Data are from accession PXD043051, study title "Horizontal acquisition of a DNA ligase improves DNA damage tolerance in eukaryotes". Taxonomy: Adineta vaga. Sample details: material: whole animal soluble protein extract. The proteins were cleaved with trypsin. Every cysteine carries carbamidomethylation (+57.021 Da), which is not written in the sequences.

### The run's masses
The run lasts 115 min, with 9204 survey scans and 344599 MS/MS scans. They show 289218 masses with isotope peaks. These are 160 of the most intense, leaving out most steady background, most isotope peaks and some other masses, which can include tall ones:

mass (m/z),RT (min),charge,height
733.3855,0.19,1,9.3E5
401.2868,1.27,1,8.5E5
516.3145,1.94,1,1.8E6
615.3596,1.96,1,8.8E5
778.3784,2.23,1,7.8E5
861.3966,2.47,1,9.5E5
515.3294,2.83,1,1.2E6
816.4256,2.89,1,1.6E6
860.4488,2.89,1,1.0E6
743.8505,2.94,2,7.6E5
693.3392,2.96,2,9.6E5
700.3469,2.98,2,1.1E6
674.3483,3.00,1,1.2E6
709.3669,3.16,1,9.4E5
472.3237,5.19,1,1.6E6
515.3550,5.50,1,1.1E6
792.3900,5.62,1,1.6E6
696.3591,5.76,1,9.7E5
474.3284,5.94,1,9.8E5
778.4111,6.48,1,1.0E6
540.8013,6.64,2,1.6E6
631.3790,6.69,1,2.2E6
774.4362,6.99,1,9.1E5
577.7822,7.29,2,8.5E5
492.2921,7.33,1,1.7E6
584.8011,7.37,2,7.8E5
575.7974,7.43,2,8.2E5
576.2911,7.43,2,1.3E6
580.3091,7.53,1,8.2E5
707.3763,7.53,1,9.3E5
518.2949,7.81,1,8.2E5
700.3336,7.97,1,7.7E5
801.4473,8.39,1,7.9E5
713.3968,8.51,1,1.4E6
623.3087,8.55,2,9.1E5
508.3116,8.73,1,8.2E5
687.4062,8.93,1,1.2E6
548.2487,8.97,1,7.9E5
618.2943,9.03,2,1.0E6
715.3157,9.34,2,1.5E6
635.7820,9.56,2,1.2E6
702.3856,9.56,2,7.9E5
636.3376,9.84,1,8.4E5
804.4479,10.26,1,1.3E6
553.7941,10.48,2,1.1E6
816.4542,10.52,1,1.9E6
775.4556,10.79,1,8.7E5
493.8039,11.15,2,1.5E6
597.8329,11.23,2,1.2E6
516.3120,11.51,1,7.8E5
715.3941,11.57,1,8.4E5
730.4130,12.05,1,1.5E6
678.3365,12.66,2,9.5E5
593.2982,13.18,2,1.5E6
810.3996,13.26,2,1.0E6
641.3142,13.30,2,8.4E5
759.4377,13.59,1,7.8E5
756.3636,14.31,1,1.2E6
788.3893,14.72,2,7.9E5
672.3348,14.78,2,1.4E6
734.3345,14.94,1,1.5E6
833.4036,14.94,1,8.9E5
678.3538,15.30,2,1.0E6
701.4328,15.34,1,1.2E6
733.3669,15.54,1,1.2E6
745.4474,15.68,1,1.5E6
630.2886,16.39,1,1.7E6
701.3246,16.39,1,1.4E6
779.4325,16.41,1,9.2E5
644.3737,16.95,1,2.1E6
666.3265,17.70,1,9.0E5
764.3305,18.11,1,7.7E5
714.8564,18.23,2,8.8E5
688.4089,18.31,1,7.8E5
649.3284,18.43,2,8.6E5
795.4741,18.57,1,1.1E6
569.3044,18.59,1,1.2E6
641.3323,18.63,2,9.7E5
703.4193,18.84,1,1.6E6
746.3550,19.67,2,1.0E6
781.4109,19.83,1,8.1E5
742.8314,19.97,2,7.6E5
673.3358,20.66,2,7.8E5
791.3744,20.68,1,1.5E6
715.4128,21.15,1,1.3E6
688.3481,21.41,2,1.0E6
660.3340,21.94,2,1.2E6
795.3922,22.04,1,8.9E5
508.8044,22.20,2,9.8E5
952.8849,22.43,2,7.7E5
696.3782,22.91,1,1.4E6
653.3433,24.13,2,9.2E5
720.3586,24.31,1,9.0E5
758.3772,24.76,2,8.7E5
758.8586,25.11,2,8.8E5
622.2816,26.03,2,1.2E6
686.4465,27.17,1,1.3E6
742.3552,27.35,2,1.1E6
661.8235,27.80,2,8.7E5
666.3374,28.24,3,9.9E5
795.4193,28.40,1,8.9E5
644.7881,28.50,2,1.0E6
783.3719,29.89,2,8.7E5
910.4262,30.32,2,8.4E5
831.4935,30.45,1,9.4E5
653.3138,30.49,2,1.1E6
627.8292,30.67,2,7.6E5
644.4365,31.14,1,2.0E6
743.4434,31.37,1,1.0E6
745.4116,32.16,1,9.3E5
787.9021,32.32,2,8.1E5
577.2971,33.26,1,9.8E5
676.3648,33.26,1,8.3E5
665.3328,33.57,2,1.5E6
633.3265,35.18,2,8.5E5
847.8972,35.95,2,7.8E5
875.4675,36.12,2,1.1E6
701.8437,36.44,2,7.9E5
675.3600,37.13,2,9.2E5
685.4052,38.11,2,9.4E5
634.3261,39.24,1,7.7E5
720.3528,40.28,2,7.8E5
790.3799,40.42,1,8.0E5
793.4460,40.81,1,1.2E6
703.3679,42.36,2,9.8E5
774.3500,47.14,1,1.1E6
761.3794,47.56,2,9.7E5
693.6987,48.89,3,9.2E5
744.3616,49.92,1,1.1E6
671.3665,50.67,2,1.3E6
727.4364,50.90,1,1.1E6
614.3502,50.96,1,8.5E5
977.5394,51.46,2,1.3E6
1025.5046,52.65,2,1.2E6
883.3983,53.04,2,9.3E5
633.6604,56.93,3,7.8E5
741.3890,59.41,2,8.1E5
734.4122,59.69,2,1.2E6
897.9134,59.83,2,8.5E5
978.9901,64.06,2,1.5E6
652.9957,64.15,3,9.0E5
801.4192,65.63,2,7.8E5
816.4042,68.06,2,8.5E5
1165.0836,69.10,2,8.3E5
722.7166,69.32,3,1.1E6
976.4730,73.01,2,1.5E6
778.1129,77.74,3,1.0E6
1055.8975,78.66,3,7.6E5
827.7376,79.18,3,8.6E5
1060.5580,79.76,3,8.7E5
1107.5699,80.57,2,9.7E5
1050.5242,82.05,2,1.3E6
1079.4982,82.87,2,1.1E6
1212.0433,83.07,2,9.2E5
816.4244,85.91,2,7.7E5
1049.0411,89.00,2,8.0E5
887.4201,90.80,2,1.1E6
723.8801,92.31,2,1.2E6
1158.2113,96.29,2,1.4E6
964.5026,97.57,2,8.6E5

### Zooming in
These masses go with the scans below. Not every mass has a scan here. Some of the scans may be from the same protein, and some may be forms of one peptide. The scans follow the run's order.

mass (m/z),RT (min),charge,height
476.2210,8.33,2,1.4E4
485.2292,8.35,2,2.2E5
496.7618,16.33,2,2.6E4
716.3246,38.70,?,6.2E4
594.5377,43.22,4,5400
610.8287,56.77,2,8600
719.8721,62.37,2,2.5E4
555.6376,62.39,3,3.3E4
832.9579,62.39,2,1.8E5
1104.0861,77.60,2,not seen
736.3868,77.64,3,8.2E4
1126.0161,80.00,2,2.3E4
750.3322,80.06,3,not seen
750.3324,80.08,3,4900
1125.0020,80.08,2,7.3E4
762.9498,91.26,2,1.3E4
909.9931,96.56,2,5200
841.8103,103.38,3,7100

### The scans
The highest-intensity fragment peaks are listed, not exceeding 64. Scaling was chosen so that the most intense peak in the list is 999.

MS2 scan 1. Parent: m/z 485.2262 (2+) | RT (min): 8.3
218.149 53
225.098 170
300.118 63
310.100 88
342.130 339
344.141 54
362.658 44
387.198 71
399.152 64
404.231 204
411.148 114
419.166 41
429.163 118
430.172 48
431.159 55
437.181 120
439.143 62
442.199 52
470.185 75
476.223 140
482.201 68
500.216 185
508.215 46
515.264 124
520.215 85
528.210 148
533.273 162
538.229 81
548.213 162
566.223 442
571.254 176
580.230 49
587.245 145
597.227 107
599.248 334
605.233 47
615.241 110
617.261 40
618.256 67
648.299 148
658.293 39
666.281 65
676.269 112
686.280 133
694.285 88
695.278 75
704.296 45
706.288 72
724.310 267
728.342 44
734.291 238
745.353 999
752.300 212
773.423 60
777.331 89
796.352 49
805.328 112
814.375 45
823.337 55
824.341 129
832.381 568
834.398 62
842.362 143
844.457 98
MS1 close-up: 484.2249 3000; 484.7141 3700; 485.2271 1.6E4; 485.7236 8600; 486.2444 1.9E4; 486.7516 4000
Peak labels: 745.353 -> y6, 832.381 -> y7, 566.223 -> b5, 342.130 -> int PDE, 599.248 -> int PDEWA, 724.310 -> a6, 734.291 -> b6-H2O, 752.300 -> b6, 404.231 -> y3, 225.098 -> b2, 533.273 -> y4, 548.213 -> b5-H2O, 528.210 -> int PDEW, 648.299 -> y5, 476.223 -> parent-H2O++, 515.264 -> y4-H2O, 437.181 -> b4, 429.163 -> int SPDE, 805.328 -> b7-H2O, 538.229 -> a5, 300.118 -> int SPD, 431.159 -> int DEW, 823.337 -> b7, 218.149 -> y2, 814.375 -> y7-H2O, 419.166 -> b4-H2O
Possible peptides: {"HSPDEWAK": "99%"}
From: Uncharacterized protein (XAT740_LOCUS37868, A0A815QX48, Adineta ricciae)

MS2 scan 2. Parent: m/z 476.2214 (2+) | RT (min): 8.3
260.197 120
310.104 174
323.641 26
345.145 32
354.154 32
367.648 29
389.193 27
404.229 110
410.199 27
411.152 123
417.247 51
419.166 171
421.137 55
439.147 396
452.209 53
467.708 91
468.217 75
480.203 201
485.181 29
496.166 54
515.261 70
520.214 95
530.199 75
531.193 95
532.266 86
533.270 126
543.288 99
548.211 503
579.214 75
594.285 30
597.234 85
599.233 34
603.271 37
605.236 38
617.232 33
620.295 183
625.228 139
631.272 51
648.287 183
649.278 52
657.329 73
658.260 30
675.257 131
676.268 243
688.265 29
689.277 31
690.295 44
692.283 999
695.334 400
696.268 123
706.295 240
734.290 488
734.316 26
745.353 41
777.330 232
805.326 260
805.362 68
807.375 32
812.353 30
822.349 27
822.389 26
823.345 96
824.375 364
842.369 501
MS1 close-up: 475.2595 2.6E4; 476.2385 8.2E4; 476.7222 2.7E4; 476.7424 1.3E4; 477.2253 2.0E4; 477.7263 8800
Compared with scan 1, this peptide measures about 18.01 Da lighter. Shared peaks include that scan's y3, y4 and y6. Moved by the same mass: that scan's b4 to 419.166, b5 to 548.211, b6 to 734.290, b7 to 805.326.
Peak labels: 548.211 -> b5, 734.290 -> b6, 805.326 -> b7, 706.295 -> a6, 777.330 -> a7, 419.166 -> b4, 533.270 -> y4, 411.152 -> int S(-h2o)PDE, 404.229 -> y3, 520.214 -> a5, 467.708 -> parent-NH3++, 530.199 -> b5-H2O, 515.261 -> y4-H2O, 631.272 -> y5-NH3, 745.353 -> y6, 367.648 -> b6++
Possible peptides: {"HS(-h2o)PDEWAK": "85%"}
From: Uncharacterized protein (XAT740_LOCUS37868, A0A815QX48, Adineta ricciae)

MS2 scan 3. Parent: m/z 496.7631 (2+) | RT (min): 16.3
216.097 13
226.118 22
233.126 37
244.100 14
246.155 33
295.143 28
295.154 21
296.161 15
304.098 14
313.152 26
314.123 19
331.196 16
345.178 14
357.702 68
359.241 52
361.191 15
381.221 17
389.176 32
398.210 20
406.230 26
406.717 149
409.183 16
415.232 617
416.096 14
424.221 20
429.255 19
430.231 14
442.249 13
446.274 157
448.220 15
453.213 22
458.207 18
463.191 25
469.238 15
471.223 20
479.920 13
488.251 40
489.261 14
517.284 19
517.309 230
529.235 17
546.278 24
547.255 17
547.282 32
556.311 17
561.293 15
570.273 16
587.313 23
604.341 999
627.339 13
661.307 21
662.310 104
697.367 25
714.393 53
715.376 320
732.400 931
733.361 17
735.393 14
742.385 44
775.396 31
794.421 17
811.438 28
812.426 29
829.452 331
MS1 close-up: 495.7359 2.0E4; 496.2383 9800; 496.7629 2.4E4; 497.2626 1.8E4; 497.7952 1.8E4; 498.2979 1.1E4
Peak labels: 604.341 -> y6, 732.400 -> y7, 415.232 -> y8++, 829.452 -> y8, 715.376 -> y7-NH3, 517.309 -> y5, 446.274 -> y4, 406.717 -> y8-NH3++, 357.702 -> y7-H2O++, 714.393 -> y7-H2O, 359.241 -> y3, 488.251 -> parent-NH3++, 233.126 -> a2, 246.155 -> y2, 389.176 -> b3, 812.426 -> y8-NH3, 811.438 -> y8-H2O, 406.230 -> y8-H2O++, 313.152 -> int PQS, 587.313 -> y6-NH3, 226.118 -> int PQ, 471.223 -> int PQSAS, 458.207 -> b4-H2O, 529.235 -> b5-H2O, 547.255 -> b5, 361.191 -> a3, 216.097 -> int QS
Possible peptides: {"YPQSASLAR": "99%"}
From: Uncharacterized protein (XAT740_LOCUS37868, A0A815QX48, Adineta ricciae)

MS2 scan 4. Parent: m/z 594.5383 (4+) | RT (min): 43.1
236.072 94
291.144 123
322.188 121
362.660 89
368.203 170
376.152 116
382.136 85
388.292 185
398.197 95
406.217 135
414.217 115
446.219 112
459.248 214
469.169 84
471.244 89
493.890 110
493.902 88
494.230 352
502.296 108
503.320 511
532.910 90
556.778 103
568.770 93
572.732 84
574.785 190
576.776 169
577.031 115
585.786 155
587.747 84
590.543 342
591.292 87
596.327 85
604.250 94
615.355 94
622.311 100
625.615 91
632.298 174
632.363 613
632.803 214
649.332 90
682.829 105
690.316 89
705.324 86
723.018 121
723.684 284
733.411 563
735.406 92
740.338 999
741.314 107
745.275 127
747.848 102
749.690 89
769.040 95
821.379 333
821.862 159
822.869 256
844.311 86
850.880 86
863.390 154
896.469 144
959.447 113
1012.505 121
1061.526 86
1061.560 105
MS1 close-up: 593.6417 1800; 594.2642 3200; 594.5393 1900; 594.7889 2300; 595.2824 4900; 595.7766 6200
Peak labels: 459.248 -> b4, 632.803 -> b10++ M+1, 574.785 -> b9++, 632.298 -> b10++, 368.203 -> b6++, 322.188 -> b3, 723.018 -> y17+++, 682.829 -> y11++, 556.778 -> y9++, 622.311 -> b5, 735.406 -> b6
Possible peptides: {"AHIHYLFEHDFDYVADVK(fo)K": "25%", "AHIHYLFEHDFDYVADVKK(fo)": "10%"}
Same sequence; the site is what is uncertain.
From: Enoyl reductase (ER) domain-containing protein (XAT740_LOCUS17445, A0A814MZJ4, Adineta ricciae), if the peptide is right

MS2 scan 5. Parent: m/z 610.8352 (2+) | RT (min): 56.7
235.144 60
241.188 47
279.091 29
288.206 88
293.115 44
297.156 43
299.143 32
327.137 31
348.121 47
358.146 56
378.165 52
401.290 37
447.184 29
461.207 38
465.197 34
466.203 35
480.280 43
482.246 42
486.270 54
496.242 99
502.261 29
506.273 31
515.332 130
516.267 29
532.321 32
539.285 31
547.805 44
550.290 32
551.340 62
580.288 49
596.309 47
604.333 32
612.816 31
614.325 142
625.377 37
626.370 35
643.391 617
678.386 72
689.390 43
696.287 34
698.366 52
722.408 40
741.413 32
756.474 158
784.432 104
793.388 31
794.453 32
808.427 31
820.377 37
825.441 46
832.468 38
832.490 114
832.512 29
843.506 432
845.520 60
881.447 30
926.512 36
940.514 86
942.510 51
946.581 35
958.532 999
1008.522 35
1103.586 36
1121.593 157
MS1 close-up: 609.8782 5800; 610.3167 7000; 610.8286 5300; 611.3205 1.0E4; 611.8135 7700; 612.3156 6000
Peak labels: 958.532 -> y8, 643.391 -> y5, 843.506 -> y7, 756.474 -> y6, 1121.593 -> y9, 515.332 -> y4, 288.206 -> y2, 940.514 -> y8-H2O, 235.144 -> a2, 378.165 -> b3, 820.377 -> b7, 401.290 -> y3, 1103.586 -> y9-H2O, 626.370 -> y5-NH3, 465.197 -> b4, 447.184 -> b4-H2O
Possible peptides: {"VYDSIQNILR": "99%"}
From: Uncharacterized protein (XAT740_LOCUS37868, A0A815QX48, Adineta ricciae)

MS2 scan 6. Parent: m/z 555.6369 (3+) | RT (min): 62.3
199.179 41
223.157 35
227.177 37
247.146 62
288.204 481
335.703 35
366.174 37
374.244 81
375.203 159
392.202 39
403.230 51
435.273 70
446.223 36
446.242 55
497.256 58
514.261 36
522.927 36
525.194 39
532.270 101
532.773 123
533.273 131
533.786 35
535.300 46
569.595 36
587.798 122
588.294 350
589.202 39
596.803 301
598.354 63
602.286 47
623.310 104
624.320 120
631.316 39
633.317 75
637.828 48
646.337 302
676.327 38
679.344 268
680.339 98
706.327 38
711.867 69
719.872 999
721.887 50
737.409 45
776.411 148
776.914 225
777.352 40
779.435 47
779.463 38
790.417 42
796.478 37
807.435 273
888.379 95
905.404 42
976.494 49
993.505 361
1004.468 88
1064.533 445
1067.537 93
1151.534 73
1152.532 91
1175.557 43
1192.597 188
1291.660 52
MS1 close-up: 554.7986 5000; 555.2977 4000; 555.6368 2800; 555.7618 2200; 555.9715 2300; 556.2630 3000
Peak labels: 719.872 -> y12++, 288.204 -> y2, 1064.533 -> y9, 993.505 -> y8, 588.294 -> y10-NH3++, 646.337 -> y11++, 596.803 -> y10++, 807.435 -> y6, 679.344 -> y5, 776.914 -> y13++ M+1, 1192.597 -> y10, 375.203 -> int FVQ, 776.411 -> y13++, 533.273 -> y9++ M+1, 532.773 -> y9++, 587.798 -> y10-H2O++, 532.270 -> y4, 374.244 -> b3, 247.146 -> int FV, 497.256 -> y8++, 446.242 -> int FVQA, 1291.660 -> y11, 403.230 -> y3, 637.828 -> y11-NH3++, 1175.557 -> y10-NH3, 790.417 -> y6-NH3, 199.179 -> a2, 227.177 -> b2, 514.261 -> y4-H2O
Possible peptides: {"LIFVQAGEKFEDLR": "99%"}
From: Uncharacterized protein (XAT740_LOCUS37868, A0A815QX48, Adineta ricciae)

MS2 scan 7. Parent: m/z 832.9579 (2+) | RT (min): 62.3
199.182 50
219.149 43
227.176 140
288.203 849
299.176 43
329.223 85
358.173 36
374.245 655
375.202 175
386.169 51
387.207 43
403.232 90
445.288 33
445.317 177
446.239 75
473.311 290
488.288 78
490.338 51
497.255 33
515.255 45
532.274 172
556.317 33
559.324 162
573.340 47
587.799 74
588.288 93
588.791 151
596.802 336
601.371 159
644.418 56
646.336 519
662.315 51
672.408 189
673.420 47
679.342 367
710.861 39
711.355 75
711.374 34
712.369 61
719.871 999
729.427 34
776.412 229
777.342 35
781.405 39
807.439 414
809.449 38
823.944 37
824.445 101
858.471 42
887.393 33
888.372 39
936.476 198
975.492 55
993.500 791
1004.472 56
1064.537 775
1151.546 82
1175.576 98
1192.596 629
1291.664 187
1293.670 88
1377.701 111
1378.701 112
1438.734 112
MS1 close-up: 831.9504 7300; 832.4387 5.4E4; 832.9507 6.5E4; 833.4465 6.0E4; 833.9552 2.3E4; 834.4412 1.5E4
The same neutral mass as scan 6, at another charge and at about the same time. Recurring here: that scan's y8++, y9, y10, y10++, y11, y11++, y12++ and y13++.
Peak labels: 719.871 -> y12++, 288.203 -> y2, 993.500 -> y8, 1064.537 -> y9, 374.245 -> b3, 1192.596 -> y10, 646.336 -> y11++, 807.439 -> y6, 679.342 -> y5, 596.802 -> y10++, 473.311 -> b4, 776.412 -> y13++, 936.476 -> y7, 672.408 -> b6, 1291.664 -> y11, 445.317 -> a4, 375.202 -> int FVQ, 532.274 -> y4, 601.371 -> b5, 227.176 -> b2, 1378.701 -> b12 M+1, 1438.734 -> y12, 1377.701 -> b12, 824.445 -> parent-NH3++, 1175.576 -> y10-NH3, 588.288 -> y10-NH3++, 403.232 -> y3, 488.288 -> int IFVQ, 446.239 -> int FVQA, 711.355 -> y12-NH3++, 587.799 -> y10-H2O++, 644.418 -> a6, 975.492 -> y8-H2O, 662.315 -> y5-NH3, 386.169 -> int QAGE, 199.182 -> a2, 858.471 -> b8, 710.861 -> y12-H2O++, 823.944 -> parent-H2O++, 729.427 -> b7, 497.255 -> y8++
Possible peptides: {"LIFVQAGEKFEDLR": "99%"}
From: Uncharacterized protein (XAT740_LOCUS37868, A0A815QX48, Adineta ricciae)

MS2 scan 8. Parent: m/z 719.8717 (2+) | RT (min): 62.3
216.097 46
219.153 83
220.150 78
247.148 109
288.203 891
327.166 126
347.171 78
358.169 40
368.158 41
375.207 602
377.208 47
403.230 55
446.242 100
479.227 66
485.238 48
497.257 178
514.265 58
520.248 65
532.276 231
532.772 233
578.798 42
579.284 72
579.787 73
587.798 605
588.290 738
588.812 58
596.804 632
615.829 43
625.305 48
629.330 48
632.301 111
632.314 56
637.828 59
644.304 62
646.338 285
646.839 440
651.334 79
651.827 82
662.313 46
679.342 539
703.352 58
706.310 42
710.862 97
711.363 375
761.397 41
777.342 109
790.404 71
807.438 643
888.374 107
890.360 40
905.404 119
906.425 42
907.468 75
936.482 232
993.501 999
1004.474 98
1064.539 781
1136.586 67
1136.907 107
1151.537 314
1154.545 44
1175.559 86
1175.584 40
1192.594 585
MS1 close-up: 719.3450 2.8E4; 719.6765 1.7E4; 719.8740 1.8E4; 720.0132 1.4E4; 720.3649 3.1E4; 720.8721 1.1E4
Against scan 6, the neutral mass is about 226.16 Da lighter. Shared peaks include scan 6's y6, y8, y8++, y9, y9++, y10, y10++ and y11++.
Peak labels: 993.501 -> y8, 288.203 -> y2, 1064.539 -> y9, 588.290 -> y10-NH3++, 807.438 -> y6, 596.804 -> y10++, 587.798 -> y10-H2O++, 375.207 -> b3, 1192.594 -> y10, 679.342 -> y5, 646.839 -> y11++ M+1, 711.363 -> parent-NH3++, 1151.537 -> b10, 646.338 -> y11++, 532.772 -> y9++, 936.482 -> y7, 532.276 -> y4, 497.257 -> y8++, 632.301 -> b6, 247.148 -> b2, 446.242 -> b4, 710.862 -> parent-H2O++, 1175.559 -> y10-NH3, 219.153 -> a2, 907.468 -> b8, 790.404 -> y6-NH3, 637.828 -> y11-NH3++, 514.265 -> y4-H2O, 403.230 -> y3, 662.313 -> y5-NH3
Possible peptides: {"FVQAGEKFEDLR": "99%"}
From: Uncharacterized protein (XAT740_LOCUS37868, A0A815QX48, Adineta ricciae)

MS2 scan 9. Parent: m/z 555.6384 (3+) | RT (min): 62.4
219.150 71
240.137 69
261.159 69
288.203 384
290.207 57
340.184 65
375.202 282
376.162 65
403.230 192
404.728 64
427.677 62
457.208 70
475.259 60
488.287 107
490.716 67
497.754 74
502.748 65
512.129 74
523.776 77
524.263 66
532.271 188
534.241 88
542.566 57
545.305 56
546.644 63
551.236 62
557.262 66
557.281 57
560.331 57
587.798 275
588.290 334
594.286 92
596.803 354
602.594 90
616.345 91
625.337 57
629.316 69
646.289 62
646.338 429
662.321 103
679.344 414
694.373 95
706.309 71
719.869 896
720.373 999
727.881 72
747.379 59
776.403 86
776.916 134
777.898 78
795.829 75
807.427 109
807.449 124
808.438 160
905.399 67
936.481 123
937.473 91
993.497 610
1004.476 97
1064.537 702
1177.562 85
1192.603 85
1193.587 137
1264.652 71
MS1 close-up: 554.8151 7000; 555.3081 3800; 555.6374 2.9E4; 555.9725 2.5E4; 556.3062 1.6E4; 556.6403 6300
Same precursor as scan 6 and at about the same time. The peaks in common include that scan's y6, y8, y9, y10, y10++, y11++, y12++ and y13++.
Peak labels: 720.373 -> y12++ M+1, 719.869 -> y12++, 1064.537 -> y9, 993.497 -> y8, 646.338 -> y11++, 679.344 -> y5, 288.203 -> y2, 596.803 -> y10++, 588.290 -> y10-NH3++, 375.202 -> int FVQ, 587.798 -> y10-H2O++, 403.230 -> y3, 532.271 -> y4, 936.481 -> y7, 807.427 -> y6, 488.287 -> int IFVQ, 662.321 -> y5-NH3, 776.403 -> y13++, 1192.603 -> y10, 523.776 -> y9-H2O++, 261.159 -> int IF, 524.263 -> y9-NH3++
Possible peptides: {"LIFVQAGEKFEDLR": "99%"}
From: Uncharacterized protein (XAT740_LOCUS37868, A0A815QX48, Adineta ricciae)

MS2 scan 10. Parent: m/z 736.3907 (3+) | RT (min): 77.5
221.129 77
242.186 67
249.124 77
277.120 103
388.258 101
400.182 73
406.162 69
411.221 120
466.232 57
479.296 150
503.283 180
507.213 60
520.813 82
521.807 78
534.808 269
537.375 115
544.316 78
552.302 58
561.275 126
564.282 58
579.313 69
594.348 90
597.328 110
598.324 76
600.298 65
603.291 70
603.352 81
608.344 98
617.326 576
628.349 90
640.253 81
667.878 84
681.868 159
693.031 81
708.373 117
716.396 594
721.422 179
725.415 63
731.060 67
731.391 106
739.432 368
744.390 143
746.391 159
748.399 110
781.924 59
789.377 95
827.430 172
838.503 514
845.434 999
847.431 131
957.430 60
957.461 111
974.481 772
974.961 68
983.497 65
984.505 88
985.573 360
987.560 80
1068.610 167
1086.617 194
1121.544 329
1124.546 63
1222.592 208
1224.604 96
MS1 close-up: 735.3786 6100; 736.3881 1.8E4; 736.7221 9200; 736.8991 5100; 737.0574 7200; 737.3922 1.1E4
Peak labels: 845.434 -> y8, 974.481 -> y9, 716.396 -> y7, 617.326 -> y6, 838.503 -> b8, 739.432 -> b7, 985.573 -> b9, 1121.544 -> y10, 534.808 -> b10-H2O++, 1222.592 -> y11, 1086.617 -> b10, 503.283 -> y5, 721.422 -> b7-H2O, 827.430 -> y8-H2O, 1068.610 -> b10-H2O, 681.868 -> b12++, 746.391 -> b13++, 561.275 -> y10++, 411.221 -> int PVVD, 537.375 -> b5, 957.461 -> y9-NH3, 597.328 -> int PVVDSV, 277.120 -> int FE, 388.258 -> y4, 608.344 -> b11-H2O++, 249.124 -> int FT, 221.129 -> int FT-CO, 400.182 -> int VNN(deam)A, 603.291 -> y11-NH3++, 406.162 -> int FEE, 242.186 -> b2, 600.298 -> y6-NH3, 983.497 -> y18++
Possible peptides: {"IKPVVDSVFTFEEVNN(deam)ALGK": "95%"}
From: Enoyl reductase (ER) domain-containing protein (XAT740_LOCUS17445, A0A814MZJ4, Adineta ricciae)

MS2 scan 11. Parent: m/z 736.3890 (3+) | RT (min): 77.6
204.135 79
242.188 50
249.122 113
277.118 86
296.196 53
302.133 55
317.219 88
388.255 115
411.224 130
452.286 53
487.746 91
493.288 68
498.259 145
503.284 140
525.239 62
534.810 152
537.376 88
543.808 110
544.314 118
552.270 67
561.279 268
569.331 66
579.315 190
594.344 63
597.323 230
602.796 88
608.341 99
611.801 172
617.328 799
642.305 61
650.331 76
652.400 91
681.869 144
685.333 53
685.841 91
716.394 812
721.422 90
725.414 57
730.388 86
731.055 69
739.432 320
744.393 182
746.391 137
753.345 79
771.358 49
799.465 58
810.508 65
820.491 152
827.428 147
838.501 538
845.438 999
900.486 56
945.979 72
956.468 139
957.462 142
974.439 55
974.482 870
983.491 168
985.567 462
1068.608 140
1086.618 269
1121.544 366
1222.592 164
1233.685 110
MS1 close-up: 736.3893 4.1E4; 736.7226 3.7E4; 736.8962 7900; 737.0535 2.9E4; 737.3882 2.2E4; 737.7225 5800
The same precursor as scan 10 and at about the same time. The peaks in common include scan 10's y6, y7, y8, y9, y10, y10++, y11 and y18++.
Peak labels: 845.438 -> y8, 974.482 -> y9, 716.394 -> y7, 617.328 -> y6, 838.501 -> b8, 985.567 -> b9, 1121.544 -> y10, 739.432 -> b7, 1086.618 -> b10, 561.279 -> y10++, 597.323 -> int PVVDSV, 611.801 -> y11++, 983.491 -> y18++, 1222.592 -> y11, 534.810 -> b10-H2O++, 820.491 -> b8-H2O, 827.428 -> y8-H2O, 498.259 -> int PVVDS, 681.869 -> b12++, 957.462 -> y9-NH3, 503.284 -> y5, 1068.608 -> b10-H2O, 956.468 -> y9-H2O, 746.391 -> b13++, 411.224 -> int PVVD, 544.314 -> b10++ M+1, 388.255 -> y4, 249.122 -> int FT, 543.808 -> b10++, 1233.685 -> b11, 608.341 -> b11-H2O++, 652.400 -> b6, 487.746 -> y9++, 721.422 -> b7-H2O, 317.219 -> y3, 602.796 -> y11-H2O++, 537.376 -> b5, 277.118 -> int FE, 730.388 -> parent-H2O+++, 204.135 -> y2, 945.979 -> b17++, 493.288 -> b9++, 552.270 -> y10-H2O++, 810.508 -> a8, 302.133 -> int VDS, 685.333 -> y12++, 296.196 -> int PVV, 242.188 -> b2
Possible peptides: {"IKPVVDSVFTFEEVNN(deam)ALGK": "95%"}
From: Enoyl reductase (ER) domain-containing protein (XAT740_LOCUS17445, A0A814MZJ4, Adineta ricciae)

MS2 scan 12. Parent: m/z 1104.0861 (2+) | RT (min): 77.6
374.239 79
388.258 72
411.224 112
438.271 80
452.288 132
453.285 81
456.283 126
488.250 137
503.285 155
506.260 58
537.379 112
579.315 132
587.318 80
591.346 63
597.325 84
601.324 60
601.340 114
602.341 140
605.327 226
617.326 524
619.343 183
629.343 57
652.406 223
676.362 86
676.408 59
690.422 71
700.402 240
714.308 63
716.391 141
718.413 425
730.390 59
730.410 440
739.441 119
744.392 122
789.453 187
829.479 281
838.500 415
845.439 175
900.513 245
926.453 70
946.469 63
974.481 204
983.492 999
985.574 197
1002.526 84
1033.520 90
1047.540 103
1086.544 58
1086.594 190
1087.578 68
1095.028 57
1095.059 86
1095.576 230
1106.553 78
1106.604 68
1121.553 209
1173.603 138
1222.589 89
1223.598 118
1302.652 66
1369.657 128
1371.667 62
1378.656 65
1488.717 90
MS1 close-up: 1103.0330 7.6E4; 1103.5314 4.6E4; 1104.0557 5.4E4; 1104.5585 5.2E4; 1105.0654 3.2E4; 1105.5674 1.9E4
The same neutral mass as scan 10, at another charge and at about the same time. Recurring here: scan 10's y5, y6, y7, y8, y9, y10, y11 and y18++.
Peak labels: 983.492 -> y18++, 617.326 -> y6, 838.500 -> b8, 1095.576 -> parent-NH3++, 652.406 -> b6, 1121.553 -> y10, 974.481 -> y9, 985.574 -> b9, 845.439 -> y8, 503.285 -> y5, 716.391 -> y7, 1369.657 -> y12, 739.441 -> b7, 1223.598 -> y11 M+1, 411.224 -> int PVVD, 537.379 -> b5, 1047.540 -> y19++, 1222.589 -> y11, 1095.059 -> parent-H2O++, 1002.526 -> b18++, 597.325 -> int PVVDSV, 388.258 -> y4, 926.453 -> y17-NH3++
Possible peptides: {"IKPVVDSVFTFEEVNN(deam)ALGK": "95%"}
From: Enoyl reductase (ER) domain-containing protein (XAT740_LOCUS17445, A0A814MZJ4, Adineta ricciae)

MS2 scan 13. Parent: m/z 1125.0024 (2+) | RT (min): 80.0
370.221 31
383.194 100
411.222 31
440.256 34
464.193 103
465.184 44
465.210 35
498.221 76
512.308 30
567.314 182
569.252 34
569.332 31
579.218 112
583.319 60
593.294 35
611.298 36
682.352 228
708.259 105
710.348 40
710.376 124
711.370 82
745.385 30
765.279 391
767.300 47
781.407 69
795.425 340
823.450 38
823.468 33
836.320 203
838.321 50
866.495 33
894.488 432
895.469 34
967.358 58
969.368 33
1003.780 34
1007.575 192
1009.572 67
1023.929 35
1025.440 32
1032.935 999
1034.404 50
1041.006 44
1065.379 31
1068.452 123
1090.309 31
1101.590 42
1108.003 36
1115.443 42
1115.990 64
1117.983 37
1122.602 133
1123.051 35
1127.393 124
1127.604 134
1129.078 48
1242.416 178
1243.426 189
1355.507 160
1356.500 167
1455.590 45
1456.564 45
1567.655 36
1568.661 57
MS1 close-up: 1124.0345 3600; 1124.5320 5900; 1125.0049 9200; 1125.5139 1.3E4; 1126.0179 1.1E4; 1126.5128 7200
Peak labels: none
Possible peptides: no confident match

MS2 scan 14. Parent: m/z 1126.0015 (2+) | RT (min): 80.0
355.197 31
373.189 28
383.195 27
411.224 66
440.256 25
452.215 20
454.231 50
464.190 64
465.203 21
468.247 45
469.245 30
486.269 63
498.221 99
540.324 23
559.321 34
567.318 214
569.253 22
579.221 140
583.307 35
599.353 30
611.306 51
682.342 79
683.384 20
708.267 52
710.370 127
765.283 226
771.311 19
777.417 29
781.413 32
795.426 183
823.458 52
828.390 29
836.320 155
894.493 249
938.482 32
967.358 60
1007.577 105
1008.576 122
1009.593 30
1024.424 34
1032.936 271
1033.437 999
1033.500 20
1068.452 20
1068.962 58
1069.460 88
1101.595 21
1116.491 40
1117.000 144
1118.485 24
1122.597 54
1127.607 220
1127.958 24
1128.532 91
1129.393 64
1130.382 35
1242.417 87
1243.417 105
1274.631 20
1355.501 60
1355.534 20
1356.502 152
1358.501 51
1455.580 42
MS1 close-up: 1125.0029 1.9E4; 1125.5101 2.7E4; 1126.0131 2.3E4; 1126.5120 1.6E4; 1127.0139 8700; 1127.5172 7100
Peak labels: 894.493 -> b9, 567.318 -> b6, 795.426 -> b8, 1117.000 -> parent-H2O++, 579.221 -> y4, 1008.576 -> b10 M+1, 1007.577 -> b10, 498.221 -> int PEGVD, 1069.460 -> y19++, 682.342 -> b7, 411.224 -> b4, 464.190 -> y3, 1122.597 -> b11, 611.306 -> int PEGVDL, 468.247 -> b5, 777.417 -> b8-H2O, 383.195 -> int PEGV
Possible peptides: {"IAPEGVDLVLDCM(ox)AGDDCER": "90%"}
From: Enoyl reductase (ER) domain-containing protein (XAT740_LOCUS17445, A0A814MZJ4, Adineta ricciae)

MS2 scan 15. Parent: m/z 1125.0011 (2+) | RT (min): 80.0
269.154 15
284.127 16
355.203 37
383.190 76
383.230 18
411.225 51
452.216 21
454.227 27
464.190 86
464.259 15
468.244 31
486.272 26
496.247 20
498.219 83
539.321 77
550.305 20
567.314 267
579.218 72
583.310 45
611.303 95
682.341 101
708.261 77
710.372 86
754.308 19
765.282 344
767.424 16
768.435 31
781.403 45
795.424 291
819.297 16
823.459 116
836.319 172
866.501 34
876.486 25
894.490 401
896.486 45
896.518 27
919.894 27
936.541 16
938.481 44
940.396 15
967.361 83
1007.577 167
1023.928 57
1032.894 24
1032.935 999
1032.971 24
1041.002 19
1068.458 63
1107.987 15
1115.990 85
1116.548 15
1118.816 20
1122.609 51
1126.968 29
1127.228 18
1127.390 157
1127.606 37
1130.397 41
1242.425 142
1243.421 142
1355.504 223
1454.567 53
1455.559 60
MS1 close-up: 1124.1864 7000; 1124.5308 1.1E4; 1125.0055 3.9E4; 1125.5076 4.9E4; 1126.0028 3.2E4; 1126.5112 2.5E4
Peak labels: none
Possible peptides: not identified

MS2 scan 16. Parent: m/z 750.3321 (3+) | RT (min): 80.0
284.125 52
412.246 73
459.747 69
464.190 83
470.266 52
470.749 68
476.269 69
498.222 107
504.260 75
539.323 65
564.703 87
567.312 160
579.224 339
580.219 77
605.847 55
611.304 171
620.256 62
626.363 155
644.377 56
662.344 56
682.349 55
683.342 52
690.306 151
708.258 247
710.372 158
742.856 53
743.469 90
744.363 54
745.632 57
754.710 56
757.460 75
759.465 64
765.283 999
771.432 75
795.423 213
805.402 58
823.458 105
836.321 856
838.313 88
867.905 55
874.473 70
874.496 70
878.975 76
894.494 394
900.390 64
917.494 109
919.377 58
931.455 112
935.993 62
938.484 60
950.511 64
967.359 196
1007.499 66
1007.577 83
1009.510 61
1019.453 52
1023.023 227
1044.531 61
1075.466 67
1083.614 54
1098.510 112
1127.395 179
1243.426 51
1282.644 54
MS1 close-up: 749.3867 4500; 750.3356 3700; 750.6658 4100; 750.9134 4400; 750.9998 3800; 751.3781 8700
Peak labels: none
Possible peptides: no peptide assigned

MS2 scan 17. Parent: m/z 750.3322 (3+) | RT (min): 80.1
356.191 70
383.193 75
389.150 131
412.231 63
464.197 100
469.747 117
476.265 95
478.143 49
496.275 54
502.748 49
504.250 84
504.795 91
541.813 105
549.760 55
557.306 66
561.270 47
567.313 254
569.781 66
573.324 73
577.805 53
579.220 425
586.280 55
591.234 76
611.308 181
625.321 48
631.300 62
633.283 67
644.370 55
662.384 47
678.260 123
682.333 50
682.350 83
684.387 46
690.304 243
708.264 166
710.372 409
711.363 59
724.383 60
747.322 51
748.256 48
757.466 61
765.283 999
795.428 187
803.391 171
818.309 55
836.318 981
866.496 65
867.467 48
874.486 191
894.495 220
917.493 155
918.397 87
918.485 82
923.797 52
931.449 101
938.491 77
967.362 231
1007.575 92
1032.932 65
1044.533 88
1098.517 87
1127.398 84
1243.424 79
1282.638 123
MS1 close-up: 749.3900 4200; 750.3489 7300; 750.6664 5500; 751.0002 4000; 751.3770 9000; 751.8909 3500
Peak labels: none
Possible peptides: no confident match

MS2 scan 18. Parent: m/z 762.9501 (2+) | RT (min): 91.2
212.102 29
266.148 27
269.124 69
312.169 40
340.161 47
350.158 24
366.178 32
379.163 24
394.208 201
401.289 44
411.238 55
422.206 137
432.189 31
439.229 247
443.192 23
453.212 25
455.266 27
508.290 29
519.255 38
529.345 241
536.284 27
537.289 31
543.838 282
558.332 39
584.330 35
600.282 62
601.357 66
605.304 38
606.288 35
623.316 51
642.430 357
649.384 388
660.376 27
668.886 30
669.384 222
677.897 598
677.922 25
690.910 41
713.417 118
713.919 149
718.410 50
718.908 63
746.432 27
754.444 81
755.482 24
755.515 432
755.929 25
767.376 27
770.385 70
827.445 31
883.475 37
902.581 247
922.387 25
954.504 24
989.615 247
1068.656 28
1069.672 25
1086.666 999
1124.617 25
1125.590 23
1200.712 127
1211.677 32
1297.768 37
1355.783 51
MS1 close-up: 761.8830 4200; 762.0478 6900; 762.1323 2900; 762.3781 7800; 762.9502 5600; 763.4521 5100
Peak labels: none
Possible peptides: unknown

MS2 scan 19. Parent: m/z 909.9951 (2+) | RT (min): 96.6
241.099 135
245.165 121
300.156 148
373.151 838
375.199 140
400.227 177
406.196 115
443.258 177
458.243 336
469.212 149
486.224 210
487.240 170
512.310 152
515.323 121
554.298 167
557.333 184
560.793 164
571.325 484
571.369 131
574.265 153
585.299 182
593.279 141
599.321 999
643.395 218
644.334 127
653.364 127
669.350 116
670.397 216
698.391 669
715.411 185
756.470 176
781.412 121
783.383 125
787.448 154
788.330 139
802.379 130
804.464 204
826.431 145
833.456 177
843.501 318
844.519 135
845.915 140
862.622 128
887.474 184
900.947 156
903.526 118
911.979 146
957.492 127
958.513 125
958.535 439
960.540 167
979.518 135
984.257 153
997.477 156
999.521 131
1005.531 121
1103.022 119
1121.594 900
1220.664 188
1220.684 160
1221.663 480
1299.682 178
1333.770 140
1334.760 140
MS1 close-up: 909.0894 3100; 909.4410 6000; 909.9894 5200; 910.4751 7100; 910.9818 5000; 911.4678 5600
Against scan 5, this peptide measures about 598.32 Da heavier. The peaks in common include scan 5's y4, y5, y6, y7, y8 and y9.
Peak labels: 599.321 -> b5, 1121.594 -> y9, 373.151 -> b3, 698.391 -> b6, 571.325 -> a5, 958.535 -> y8, 843.501 -> y7, 643.395 -> y5, 670.397 -> a6, 1220.664 -> y10, 715.411 -> y12-NH3++, 756.470 -> y6, 300.156 -> int ADL, 1333.770 -> y11, 515.323 -> y4
Possible peptides: {"WADLLVYDSIQNILR": "99%"}
From: Uncharacterized protein (XAT740_LOCUS37868, A0A815QX48, Adineta ricciae)

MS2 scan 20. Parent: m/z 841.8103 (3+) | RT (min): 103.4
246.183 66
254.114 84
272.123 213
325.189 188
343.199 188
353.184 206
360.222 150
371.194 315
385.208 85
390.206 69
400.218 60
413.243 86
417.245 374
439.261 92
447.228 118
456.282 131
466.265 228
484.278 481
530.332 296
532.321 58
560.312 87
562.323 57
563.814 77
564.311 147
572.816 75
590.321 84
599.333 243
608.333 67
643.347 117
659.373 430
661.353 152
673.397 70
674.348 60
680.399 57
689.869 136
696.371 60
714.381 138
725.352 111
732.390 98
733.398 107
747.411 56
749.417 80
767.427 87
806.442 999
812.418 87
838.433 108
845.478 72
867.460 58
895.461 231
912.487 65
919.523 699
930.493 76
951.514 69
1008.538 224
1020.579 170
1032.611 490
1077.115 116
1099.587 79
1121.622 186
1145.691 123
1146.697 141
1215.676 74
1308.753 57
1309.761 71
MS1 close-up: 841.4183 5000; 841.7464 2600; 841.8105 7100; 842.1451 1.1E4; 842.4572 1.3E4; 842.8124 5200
Peak labels: none
Possible peptides: unknown

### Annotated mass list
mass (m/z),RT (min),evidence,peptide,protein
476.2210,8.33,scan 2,HS(-h2o)PDEWAK,Uncharacterized protein (A0A815QX48)
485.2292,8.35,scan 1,HSPDEWAK,Uncharacterized protein (A0A815QX48)
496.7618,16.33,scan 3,YPQSASLAR,Uncharacterized protein (A0A815QX48)
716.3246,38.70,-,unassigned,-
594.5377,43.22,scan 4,AHIHYLFEHDFDYVADVK(fo)K (only a guess),"Enoyl reductase (ER) domain-containing protein (A0A814MZJ4), if the peptide is right"
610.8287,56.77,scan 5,VYDSIQNILR,Uncharacterized protein (A0A815QX48)
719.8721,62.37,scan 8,FVQAGEKFEDLR,Uncharacterized protein (A0A815QX48)
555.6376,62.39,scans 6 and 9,LIFVQAGEKFEDLR,Uncharacterized protein (A0A815QX48)
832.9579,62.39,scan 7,LIFVQAGEKFEDLR,Uncharacterized protein (A0A815QX48)
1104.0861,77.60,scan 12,IKPVVDSVFTFEEVNN(deam)ALGK,Enoyl reductase (ER) domain-containing protein (A0A814MZJ4)
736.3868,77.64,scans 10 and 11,IKPVVDSVFTFEEVNN(deam)ALGK,Enoyl reductase (ER) domain-containing protein (A0A814MZJ4)
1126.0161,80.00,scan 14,IAPEGVDLVLDCM(ox)AGDDCER,Enoyl reductase (ER) domain-containing protein (A0A814MZJ4)
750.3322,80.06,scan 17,unassigned,-
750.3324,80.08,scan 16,unassigned,-
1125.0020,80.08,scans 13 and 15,unassigned,-
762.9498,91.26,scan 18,unassigned,-
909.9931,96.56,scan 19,WADLLVYDSIQNILR,Uncharacterized protein (A0A815QX48)
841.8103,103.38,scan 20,unassigned,-

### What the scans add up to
- Scans 1, 2, 3, 5, 6, 7, 8, 9 and 19: 6 peptides of Uncharacterized protein (XAT740_LOCUS37868, A0A815QX48, Adineta ricciae). These scans cover residues 23-44, 64-72 and 157-171 of its 208 residues.
- Scans 10, 11, 12 and 14: 2 peptides of Enoyl reductase (ER) domain-containing protein (XAT740_LOCUS17445, A0A814MZJ4, Adineta ricciae). These scans cover residues 214-233 and 324-343 of its 406 residues. Scan 4 may belong here too.